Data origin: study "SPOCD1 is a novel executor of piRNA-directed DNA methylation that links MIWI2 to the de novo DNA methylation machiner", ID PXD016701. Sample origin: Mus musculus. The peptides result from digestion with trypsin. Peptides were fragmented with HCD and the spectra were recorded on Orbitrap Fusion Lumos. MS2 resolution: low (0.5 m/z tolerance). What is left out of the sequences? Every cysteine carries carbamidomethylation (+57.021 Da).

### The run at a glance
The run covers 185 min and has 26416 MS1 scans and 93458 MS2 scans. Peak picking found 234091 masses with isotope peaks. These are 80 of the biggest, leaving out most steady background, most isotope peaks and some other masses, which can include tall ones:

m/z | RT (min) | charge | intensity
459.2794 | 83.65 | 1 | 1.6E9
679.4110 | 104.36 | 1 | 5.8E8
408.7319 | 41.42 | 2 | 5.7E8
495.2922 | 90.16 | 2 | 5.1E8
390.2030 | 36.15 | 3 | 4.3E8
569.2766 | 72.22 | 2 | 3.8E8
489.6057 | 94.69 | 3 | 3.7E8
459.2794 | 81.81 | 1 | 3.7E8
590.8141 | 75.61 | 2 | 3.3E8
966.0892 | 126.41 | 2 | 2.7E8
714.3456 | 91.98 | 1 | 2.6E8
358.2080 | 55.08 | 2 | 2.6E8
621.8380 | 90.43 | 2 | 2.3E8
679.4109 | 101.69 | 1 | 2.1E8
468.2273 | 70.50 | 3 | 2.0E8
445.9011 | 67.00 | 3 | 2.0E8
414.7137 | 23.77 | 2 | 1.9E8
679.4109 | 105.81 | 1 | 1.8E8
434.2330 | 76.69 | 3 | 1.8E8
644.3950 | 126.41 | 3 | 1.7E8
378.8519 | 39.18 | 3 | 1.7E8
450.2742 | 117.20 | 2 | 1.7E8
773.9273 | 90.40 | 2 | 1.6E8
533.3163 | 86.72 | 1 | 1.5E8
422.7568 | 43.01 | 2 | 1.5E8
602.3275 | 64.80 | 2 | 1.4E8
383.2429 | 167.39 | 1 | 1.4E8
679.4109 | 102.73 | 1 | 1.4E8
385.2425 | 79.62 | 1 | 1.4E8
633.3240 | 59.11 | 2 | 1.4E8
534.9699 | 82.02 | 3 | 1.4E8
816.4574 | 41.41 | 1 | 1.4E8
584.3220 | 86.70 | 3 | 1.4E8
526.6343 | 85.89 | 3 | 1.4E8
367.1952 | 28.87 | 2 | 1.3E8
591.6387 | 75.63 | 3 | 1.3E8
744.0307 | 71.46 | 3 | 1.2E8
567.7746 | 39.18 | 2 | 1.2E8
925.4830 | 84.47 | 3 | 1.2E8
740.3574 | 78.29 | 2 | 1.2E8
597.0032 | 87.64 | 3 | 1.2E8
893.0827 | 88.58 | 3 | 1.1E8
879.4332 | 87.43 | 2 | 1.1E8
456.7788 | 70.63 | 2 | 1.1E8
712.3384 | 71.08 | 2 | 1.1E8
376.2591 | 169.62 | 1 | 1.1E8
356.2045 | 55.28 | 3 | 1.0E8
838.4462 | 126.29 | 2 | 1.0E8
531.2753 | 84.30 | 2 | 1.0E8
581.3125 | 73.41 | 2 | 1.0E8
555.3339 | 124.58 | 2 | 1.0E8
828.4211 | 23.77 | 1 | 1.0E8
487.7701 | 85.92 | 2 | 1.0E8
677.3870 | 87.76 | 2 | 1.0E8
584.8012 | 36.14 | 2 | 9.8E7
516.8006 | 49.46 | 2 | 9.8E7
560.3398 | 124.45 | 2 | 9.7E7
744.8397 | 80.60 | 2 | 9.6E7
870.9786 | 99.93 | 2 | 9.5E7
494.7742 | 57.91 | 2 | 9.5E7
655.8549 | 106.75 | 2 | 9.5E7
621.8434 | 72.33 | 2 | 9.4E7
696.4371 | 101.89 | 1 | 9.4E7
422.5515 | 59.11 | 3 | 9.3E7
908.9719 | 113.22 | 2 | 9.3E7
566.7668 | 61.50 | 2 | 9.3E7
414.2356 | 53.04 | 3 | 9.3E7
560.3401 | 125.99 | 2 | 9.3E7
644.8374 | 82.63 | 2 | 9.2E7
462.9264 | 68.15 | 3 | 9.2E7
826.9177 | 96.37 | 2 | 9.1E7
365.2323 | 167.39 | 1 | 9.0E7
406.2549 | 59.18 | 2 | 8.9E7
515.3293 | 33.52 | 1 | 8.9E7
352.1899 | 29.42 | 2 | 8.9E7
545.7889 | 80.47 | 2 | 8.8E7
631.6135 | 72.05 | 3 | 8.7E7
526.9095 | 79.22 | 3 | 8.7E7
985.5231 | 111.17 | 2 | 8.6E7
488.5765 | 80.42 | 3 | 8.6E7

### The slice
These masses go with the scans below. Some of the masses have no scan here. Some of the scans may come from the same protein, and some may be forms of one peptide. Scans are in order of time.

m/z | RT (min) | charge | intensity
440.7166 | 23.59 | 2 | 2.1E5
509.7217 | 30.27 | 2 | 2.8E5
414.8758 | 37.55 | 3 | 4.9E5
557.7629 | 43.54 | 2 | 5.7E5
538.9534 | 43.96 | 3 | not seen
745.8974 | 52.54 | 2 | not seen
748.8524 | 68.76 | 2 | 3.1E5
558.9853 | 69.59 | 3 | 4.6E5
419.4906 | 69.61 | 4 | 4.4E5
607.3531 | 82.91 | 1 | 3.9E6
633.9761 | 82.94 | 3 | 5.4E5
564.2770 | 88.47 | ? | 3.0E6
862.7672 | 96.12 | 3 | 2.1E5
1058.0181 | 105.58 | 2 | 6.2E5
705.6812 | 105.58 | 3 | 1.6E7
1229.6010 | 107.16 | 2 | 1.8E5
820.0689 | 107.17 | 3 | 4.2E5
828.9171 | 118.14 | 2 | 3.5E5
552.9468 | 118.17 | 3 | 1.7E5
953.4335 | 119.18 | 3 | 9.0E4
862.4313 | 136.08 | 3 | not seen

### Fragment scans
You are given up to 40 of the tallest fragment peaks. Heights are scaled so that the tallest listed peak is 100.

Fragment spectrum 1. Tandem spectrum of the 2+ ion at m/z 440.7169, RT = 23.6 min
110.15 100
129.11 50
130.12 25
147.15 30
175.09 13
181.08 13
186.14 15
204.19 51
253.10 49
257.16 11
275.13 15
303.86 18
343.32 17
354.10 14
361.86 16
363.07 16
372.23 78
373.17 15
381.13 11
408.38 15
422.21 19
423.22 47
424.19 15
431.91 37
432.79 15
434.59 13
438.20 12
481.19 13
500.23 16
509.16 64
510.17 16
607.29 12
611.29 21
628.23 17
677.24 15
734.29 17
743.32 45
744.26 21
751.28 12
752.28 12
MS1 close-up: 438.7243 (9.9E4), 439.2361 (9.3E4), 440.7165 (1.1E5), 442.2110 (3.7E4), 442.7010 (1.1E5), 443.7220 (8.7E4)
Best match: HDQGAPAGK, 0.99
From: Scm polycomb group protein like 2 (Scml2, B1AVB5)
Fragment assignments: y1-H2O (129.11) | y1 (147.15) | y2-H2O (186.14) | y2 (204.19) | b2 (253.10) | y3-H2O (257.16) | y3 (275.13) | y4 (372.23) | y4 M+1 (373.17) | b3 (381.13) | precursor-H2O^2 (431.91) | b4 (438.20) | a5 (481.19) | y6 (500.23) | b5 (509.16) | b5 M+1 (510.17) | y7-NH3 (611.29) | y7 (628.23) | b7 (677.24) | b8 (734.29) | y8 (743.32) | y8 M+1 (744.26)

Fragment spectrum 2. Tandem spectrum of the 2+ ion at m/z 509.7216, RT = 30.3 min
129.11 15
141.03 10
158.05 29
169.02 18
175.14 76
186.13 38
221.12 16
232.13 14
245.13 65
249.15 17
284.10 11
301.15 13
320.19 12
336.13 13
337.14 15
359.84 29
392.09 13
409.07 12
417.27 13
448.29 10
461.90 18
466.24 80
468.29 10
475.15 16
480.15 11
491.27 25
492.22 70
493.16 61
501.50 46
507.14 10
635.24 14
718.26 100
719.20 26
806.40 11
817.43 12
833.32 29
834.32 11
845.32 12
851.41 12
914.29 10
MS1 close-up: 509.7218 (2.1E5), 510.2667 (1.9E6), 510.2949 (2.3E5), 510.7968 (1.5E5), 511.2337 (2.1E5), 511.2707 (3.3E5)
Best match: NADPNTACR, 0.98
From: Ankyrin repeat, SAM and basic leucine zipper domain-containing protein 1 (Asz1, Q8VD46)
Fragment assignments: a2 or y1-NH3 (158.05) | b2-NH3 (169.02) | y1 (175.14) | b2 (186.13) | y4-H2O^2 (245.13) | b3-NH3 (284.10) | b3 (301.15) | y6^2 (359.84) | y7^2 (417.27) | y4 (507.14) | y6 (718.26) | y6 M+1 (719.20) | y7 (833.32) | y7 M+1 (834.32)

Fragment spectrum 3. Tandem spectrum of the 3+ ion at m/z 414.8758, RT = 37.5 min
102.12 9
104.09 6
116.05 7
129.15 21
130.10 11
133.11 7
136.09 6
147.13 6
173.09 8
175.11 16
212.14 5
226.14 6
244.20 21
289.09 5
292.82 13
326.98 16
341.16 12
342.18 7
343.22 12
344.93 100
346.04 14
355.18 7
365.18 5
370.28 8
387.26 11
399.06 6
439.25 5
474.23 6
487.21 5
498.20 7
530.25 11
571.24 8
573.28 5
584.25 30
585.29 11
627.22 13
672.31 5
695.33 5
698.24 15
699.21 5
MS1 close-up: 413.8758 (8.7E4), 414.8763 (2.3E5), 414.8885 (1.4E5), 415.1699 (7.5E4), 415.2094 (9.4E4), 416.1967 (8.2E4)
Best match: KIGACEPNEPK, 0.99
From: ATP-dependent RNA helicase DHX29 (Dhx29, Q6PGC1)
Fragment assignments: y1-H2O (129.15) | y1 (147.13) | y2-H2O (226.14) | y2 (244.20) | y5^2 (292.82) | y3-H2O (355.18) | b4 (370.28) | y4 (487.21) | b5 (530.25) | y5 (584.25) | y5 M+1 (585.29) | y6-H2O (695.33)

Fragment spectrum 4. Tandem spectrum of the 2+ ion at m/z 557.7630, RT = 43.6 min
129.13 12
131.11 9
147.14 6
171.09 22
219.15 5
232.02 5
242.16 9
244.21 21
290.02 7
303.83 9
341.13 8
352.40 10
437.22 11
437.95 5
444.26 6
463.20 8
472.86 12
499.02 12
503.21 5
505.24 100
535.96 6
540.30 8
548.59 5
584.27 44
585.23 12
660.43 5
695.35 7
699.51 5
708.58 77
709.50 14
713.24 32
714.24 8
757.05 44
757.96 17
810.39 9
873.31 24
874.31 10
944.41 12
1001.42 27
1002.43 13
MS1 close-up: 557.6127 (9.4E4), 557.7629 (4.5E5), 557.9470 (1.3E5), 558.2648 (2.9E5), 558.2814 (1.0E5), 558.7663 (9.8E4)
Compared with scan 3, the neutral mass is about 128.09 Da lighter. Recurring here: scan 3's y1, y2 and y5. Moved by the same mass: scan 3's b4 to 242.16 (b3 here).
Best match: IGACEPNEPK, 0.99
From: ATP-dependent RNA helicase DHX29 (Dhx29, Q6PGC1)
Fragment assignments: y1-H2O (129.13) | y1 (147.14) | b2 (171.09) | b3 (242.16) | y2 (244.21) | y7^2 (437.22) | y8^2 (472.86) | a5 (503.21) | precursor-H2O^2 (548.59) | y5 (584.27) | y5 M+1 (585.23) | y6-H2O (695.35) | y6 (713.24) | y6 M+1 (714.24) | y7 (873.31) | y7 M+1 (874.31) | y8 (944.41) | y9 (1001.42) | y9 M+1 (1002.43)

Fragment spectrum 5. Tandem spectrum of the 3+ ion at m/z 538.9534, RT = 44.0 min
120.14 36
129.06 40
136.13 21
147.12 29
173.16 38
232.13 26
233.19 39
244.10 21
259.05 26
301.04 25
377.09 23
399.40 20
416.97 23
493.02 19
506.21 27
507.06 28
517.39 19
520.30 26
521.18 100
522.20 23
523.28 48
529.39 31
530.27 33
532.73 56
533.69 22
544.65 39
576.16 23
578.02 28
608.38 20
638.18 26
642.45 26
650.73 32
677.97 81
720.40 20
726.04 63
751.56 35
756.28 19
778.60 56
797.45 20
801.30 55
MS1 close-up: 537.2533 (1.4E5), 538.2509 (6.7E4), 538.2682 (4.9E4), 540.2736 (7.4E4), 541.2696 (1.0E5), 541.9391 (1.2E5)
Best match: LFADQGDAPAEKKPK, 0.99
From: Scm polycomb group protein like 2 (Scml2, B1AVB5)
Fragment assignments: imm(F) (120.14) | y1-H2O (129.06) | y1 (147.12) | a2 (233.19) | y2 (244.10) | y7^2 (399.40) | y10^2 (521.18) | y12^2 (642.45) | y13^2 (677.97) | b14-H2O^2 (726.04) | y14^2 (751.56) | y7 (797.45)

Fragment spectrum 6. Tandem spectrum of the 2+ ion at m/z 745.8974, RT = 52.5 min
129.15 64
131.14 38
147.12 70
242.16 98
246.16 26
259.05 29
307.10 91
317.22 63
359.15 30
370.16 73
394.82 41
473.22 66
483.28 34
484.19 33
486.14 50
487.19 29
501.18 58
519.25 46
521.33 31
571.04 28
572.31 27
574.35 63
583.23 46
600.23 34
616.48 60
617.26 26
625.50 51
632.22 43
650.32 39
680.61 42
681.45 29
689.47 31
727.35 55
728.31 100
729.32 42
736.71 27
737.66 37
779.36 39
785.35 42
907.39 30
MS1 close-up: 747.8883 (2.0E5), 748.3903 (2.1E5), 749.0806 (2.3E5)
Best match: LQQLTKEETICK, 0.99
From: Ankyrin repeat, SAM and basic leucine zipper domain-containing protein 1 (Asz1, Q8VD46)
Fragment assignments: y1-H2O (129.15) | y1 (147.12) | b2 (242.16) | y2 (307.10) | b3 (370.16) | b4 (483.28) | y4 (521.33) | y10^2 (625.50) | y5 (650.32) | y11^2 (689.47) | precursor-H2O^2 (736.71) | y6 (779.36) | y7 (907.39)

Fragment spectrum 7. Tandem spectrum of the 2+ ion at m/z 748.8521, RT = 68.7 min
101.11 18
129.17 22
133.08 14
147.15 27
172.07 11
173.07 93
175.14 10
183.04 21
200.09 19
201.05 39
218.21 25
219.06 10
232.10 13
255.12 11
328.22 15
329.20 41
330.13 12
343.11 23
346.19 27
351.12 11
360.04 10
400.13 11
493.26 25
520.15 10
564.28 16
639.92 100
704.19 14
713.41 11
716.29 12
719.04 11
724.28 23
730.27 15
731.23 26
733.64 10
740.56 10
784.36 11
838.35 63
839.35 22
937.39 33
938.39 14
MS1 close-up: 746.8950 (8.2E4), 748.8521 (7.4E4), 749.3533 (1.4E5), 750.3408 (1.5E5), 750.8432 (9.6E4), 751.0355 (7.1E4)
Best match: TVQACVNCAFQAK, 0.99
From: Scm polycomb group protein like 2 (Scml2, B1AVB5)
Fragment assignments: y1-H2O (129.17) | y1 (147.15) | a2 (173.07) | b2-H2O (183.04) | y2-H2O (200.09) | b2 (201.05) | y2 (218.21) | y3-H2O (328.22) | b3 (329.20) | y3 (346.19) | b4 (400.13) | y4 (493.26) | y5 (564.28) | y6 (724.28) | y7 (838.35) | y7 M+1 (839.35) | y8 (937.39) | y8 M+1 (938.39)

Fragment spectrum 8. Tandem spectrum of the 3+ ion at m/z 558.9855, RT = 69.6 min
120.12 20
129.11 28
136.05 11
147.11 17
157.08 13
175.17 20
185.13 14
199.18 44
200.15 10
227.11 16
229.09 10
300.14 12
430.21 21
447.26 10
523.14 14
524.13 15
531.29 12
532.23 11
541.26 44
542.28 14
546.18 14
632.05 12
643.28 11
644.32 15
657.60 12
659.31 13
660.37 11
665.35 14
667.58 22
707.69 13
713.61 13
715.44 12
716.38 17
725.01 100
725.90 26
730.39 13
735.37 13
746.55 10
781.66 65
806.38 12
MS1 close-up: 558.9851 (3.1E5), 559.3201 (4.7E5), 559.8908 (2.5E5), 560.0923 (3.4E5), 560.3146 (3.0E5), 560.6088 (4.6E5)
Best match: LLDAKEQAAAFKLEK, 0.99
From: ATP-dependent RNA helicase DHX29 (Dhx29, Q6PGC1)
Fragment assignments: imm(F) (120.12) | y1-H2O (129.11) | y1 (147.11) | a2 (199.18) | b2 (227.11) | b5 (541.26) | b5 M+1 (542.28) | y11^2 (632.05) | b12^2 (644.32) | y12^2 (667.58) | y13^2 (725.01) | y6 (735.37) | y14^2 (781.66) | y7 (806.38)

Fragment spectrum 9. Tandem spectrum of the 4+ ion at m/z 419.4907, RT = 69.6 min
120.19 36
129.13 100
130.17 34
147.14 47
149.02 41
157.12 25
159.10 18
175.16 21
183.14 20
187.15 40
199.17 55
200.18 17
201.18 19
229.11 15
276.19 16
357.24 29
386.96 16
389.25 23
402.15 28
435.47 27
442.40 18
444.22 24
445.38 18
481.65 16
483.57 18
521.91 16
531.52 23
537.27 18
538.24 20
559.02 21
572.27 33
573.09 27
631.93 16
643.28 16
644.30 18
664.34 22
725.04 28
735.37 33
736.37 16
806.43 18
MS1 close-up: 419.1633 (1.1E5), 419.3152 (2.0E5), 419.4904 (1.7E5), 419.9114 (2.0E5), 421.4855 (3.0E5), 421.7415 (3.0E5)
Same neutral mass as scan 8, at another charge and at about the same time. Shared peaks include that scan's b12^2, y1, y6, y7, y11^2 and y13^2.
Best match: LLDAKEQAAAFKLEK, 0.99
From: ATP-dependent RNA helicase DHX29 (Dhx29, Q6PGC1)
Fragment assignments: imm(F) (120.19) | y1-H2O (129.13) | y1 (147.14) | a2 (199.17) | y2 (276.19) | y3 (389.25) | b8^2 (435.47) | y11^2 (631.93) | b12^2 (644.30) | y5 (664.34) | y13^2 (725.04) | y6 (735.37) | y6 M+1 (736.37) | y7 (806.43)

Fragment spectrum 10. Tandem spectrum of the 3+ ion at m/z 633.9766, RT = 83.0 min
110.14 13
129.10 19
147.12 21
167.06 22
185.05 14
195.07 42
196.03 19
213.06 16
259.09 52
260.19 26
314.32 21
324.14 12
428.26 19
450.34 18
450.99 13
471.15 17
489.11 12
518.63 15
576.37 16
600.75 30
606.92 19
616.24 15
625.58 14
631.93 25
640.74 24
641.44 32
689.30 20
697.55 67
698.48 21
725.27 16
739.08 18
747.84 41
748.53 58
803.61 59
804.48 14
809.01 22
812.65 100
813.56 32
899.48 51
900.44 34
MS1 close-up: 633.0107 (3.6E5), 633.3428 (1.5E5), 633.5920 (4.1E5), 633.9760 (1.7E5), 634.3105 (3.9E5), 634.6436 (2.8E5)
Best match: EM(ox)ETLEDHPIFNPAIK, 0.99
From: ATP-dependent RNA helicase DHX29 (Dhx29, Q6PGC1)
Fragment assignments: imm(H) (110.14) | y1-H2O (129.10) | y1 (147.12) | b2-H2O (259.09) | y2 (260.19) | y4 (428.26) | y8^2 (450.34) | b4-H2O (489.11) | y9^2 (518.63) | y10^2 (576.37) | y11-H2O^2 (631.93) | y11^2 (640.74) | y6 (689.30) | y12^2 (697.55) | y13-H2O^2 (739.08) | y13^2 (747.84) | y14^2 (812.65) | y8 (899.48) | y8 M+1 (900.44)

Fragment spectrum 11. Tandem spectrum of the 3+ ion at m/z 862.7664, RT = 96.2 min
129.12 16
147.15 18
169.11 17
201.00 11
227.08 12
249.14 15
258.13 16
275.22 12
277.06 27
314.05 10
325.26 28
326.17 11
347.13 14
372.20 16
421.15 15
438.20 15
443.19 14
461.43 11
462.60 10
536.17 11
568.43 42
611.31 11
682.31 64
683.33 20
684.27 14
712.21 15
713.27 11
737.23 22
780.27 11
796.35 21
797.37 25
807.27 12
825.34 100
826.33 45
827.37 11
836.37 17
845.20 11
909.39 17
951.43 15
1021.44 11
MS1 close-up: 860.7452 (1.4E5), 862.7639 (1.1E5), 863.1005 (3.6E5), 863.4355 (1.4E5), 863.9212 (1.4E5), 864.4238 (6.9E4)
Best match: KYQEYIPVQSGASPELNPFYQK, 0.99
From: ATP-dependent RNA helicase DHX29 (Dhx29, Q6PGC1)
Fragment assignments: y1 (147.15) | y2-NH3 (258.13) | y2 or b4^2 (275.22) | y3-NH3 (421.15) | y3 (438.20) | y9^2 (568.43) | y5 (682.31) | y5 M+1 (683.33) | b5 (712.21) | y6 (796.35) | a6 (797.37) | b6-H2O (807.27) | b6 (825.34) | b6 M+1 (826.33) | y7 (909.39) | b8 (1021.44)

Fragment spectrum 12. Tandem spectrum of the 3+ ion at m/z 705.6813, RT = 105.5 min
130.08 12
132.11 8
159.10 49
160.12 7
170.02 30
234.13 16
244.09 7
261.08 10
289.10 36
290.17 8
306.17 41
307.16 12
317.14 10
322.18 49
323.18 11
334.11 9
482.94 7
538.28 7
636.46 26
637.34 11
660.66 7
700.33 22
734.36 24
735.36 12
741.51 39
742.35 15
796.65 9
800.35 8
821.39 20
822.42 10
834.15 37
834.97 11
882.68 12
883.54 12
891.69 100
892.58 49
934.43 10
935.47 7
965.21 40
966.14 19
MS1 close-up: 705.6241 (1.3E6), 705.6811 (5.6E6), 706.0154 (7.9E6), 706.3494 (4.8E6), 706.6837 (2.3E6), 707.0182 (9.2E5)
Best match: WFN(deam)GQPIHAELSPVTDFR, 0.85
From: Splicing factor U2AF 35 kDa subunit (U2af1, Q9D883)
Fragment assignments: imm(W) (159.10) | a2 (306.17) | y2 (322.18) | b2 (334.11) | y4 (538.28) | y11^2 (636.46) | y6 (734.36) | y6 M+1 (735.36) | y13^2 (741.51) | y14-H2O^2 (796.65) | y7 (821.39) | y7 M+1 (822.42) | y15^2 (834.15) | y16-H2O^2 (882.68) | y16^2 (891.69) | y8 (934.43) | y8 M+1 (935.47) | y17^2 (965.21)

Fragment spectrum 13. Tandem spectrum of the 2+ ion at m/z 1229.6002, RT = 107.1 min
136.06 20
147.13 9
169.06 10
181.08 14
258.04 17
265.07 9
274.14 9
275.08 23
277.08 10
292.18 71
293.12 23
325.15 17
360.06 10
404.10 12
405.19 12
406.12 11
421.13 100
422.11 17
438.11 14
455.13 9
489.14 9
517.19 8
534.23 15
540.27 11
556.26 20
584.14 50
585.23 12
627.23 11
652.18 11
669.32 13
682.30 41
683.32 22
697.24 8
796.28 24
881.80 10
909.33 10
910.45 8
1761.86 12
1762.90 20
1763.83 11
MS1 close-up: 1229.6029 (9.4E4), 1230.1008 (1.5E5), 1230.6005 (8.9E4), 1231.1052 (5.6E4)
Relative to scan 11, the neutral mass is about 128.09 Da lighter. Recurring here: scan 11's y1, y3, y5, y6 and y7. Shifted by that mass: scan 11's b5 to 584.14 (b4 here), b6 to 697.24 (b5 here).
Best match: YQEYIPVQSGASPELNPFYQK, 0.99
From: ATP-dependent RNA helicase DHX29 (Dhx29, Q6PGC1)
Fragment assignments: y1 (147.13) | y2-NH3 (258.04) | b2-H2O (274.14) | y2 or b2-NH3 (275.08) | b2 (292.18) | b3-NH3 (404.10) | b3 (421.13) | b3 M+1 (422.11) | y3 (438.11) | a4 (556.26) | b4 (584.14) | y4 (585.23) | a5 (669.32) | y5 (682.30) | y5 M+1 (683.32) | b5 (697.24) | y6 (796.28) | y7 (909.33) | y16 (1761.86)

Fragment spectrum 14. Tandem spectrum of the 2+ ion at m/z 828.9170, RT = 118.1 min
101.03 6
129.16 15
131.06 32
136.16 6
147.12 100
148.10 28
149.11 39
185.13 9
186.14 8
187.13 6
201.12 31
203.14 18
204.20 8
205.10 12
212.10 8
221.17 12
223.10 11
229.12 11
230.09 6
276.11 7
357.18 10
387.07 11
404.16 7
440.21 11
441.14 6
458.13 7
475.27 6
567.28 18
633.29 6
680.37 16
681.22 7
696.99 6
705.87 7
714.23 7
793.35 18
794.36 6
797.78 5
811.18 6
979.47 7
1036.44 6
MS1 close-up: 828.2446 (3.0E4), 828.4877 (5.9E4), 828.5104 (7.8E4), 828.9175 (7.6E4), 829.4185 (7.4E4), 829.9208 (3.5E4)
Best match: DLQTYGWLLYQEK, 0.99
From: ATP-dependent RNA helicase DHX29 (Dhx29, Q6PGC1)
Fragment assignments: y1-H2O (129.16) | imm(Y) (136.16) | y1 (147.12) | a2 (201.12) | b2-NH3 (212.10) | b2 (229.12) | y2 (276.11) | b3 (357.18) | y3 (404.16) | b4-H2O (440.21) | b4 (458.13) | y4 (567.28) | y5 (680.37) | y5 M+1 (681.22) | y11-H2O^2 (705.87) | y6 (793.35) | y6 M+1 (794.36) | y7 (979.47) | y8 (1036.44)

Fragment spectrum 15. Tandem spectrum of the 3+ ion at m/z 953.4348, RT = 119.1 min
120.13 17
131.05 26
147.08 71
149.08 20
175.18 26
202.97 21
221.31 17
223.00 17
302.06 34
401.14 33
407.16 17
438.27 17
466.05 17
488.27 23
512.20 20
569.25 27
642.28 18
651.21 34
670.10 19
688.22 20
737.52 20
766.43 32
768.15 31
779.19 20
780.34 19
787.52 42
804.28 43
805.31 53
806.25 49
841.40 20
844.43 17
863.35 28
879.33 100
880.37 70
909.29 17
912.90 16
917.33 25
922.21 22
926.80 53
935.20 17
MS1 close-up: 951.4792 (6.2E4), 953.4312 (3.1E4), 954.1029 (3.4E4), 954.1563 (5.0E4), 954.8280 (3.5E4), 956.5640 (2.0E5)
Best match: MGLYPGLEDFQPVEQCNLDYSPER selected as M+1, 0.85
From: Alpha-ketoglutarate-dependent dioxygenase alkB homolog 4 (Alkbh4, Q9D8F1)
Fragment assignments: imm(F) (120.13) | y1 (175.18) | b3 (302.06) | y3 (401.14) | y4 (488.27) | y5 (651.21) | y6 (766.43) | y13^2 (804.28) | y7 (879.33) | y7 M+1 (880.37)

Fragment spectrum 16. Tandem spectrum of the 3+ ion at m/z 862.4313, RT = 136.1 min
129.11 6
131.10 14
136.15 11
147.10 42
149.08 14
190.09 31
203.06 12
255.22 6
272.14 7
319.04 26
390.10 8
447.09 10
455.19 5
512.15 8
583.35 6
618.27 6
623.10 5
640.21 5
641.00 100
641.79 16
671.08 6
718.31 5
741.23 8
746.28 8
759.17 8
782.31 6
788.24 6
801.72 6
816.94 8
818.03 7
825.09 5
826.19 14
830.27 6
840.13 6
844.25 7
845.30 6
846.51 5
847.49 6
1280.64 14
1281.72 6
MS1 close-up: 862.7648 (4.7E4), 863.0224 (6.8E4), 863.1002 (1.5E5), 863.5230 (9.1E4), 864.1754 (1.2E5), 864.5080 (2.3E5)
Best match: (ac)-M(ox)EAGPSGAAAGAYLPPLQQVFQAPR, 0.90
From: Protein argonaute-1 (Ago1, Q8CJG1)
Fragment assignments: imm(Y) (136.15) | b1 (190.09) | y2 (272.14) | b2 (319.04) | b3 (390.10) | b4 (447.09) | y5 (618.27) | y11^2 (641.00) | b8 (759.17) | b9 (830.27) | y11 (1280.64) | y11 M+1 (1281.72)

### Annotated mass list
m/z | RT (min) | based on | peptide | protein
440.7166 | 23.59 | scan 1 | HDQGAPAGK | Scml2
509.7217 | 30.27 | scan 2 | NADPNTACR | Asz1
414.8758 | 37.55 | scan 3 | KIGACEPNEPK | Dhx29
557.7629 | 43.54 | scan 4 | IGACEPNEPK | Dhx29
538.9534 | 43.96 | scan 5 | LFADQGDAPAEKKPK | Scml2
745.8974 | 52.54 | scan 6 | LQQLTKEETICK | Asz1
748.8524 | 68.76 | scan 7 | TVQACVNCAFQAK | Scml2
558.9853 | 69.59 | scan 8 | LLDAKEQAAAFKLEK | Dhx29
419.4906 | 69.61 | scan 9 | LLDAKEQAAAFKLEK | Dhx29
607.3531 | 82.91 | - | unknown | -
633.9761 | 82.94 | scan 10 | EM(ox)ETLEDHPIFNPAIK | Dhx29
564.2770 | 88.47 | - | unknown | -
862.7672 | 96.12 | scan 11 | KYQEYIPVQSGASPELNPFYQK | Dhx29
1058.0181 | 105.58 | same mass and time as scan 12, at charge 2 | WFN(deam)GQPIHAELSPVTDFR | U2af1
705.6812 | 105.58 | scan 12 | WFN(deam)GQPIHAELSPVTDFR | U2af1
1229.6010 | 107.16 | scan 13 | YQEYIPVQSGASPELNPFYQK | Dhx29
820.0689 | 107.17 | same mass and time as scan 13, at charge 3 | YQEYIPVQSGASPELNPFYQK | Dhx29
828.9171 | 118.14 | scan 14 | DLQTYGWLLYQEK | Dhx29
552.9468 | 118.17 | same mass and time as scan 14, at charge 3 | DLQTYGWLLYQEK | Dhx29
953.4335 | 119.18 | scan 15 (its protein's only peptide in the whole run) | MGLYPGLEDFQPVEQCNLDYSPER selected as M+1 | Alkbh4 (rests on one peptide)
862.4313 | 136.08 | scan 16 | (ac)-M(ox)EAGPSGAAAGAYLPPLQQVFQAPR | Ago1

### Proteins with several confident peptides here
- Scans 1, 5 and 7: 3 peptides of Scm polycomb group protein like 2 (Scml2, B1AVB5). These scans cover residues 321-329, 570-584 and 776-788 of its 905 residues.
- Scans 2 and 6: 2 peptides of Ankyrin repeat, SAM and basic leucine zipper domain-containing protein 1 (Asz1, Q8VD46). These scans cover residues 139-147 and 245-256 of its 475 residues.
- Scans 3, 4, 8, 9, 10, 11, 13 and 14: 7 peptides of ATP-dependent RNA helicase DHX29 (Dhx29, Q6PGC1). These scans cover residues 269-283, 301-316, 806-827, 1054-1064 and 1260-1272 of its 1365 residues.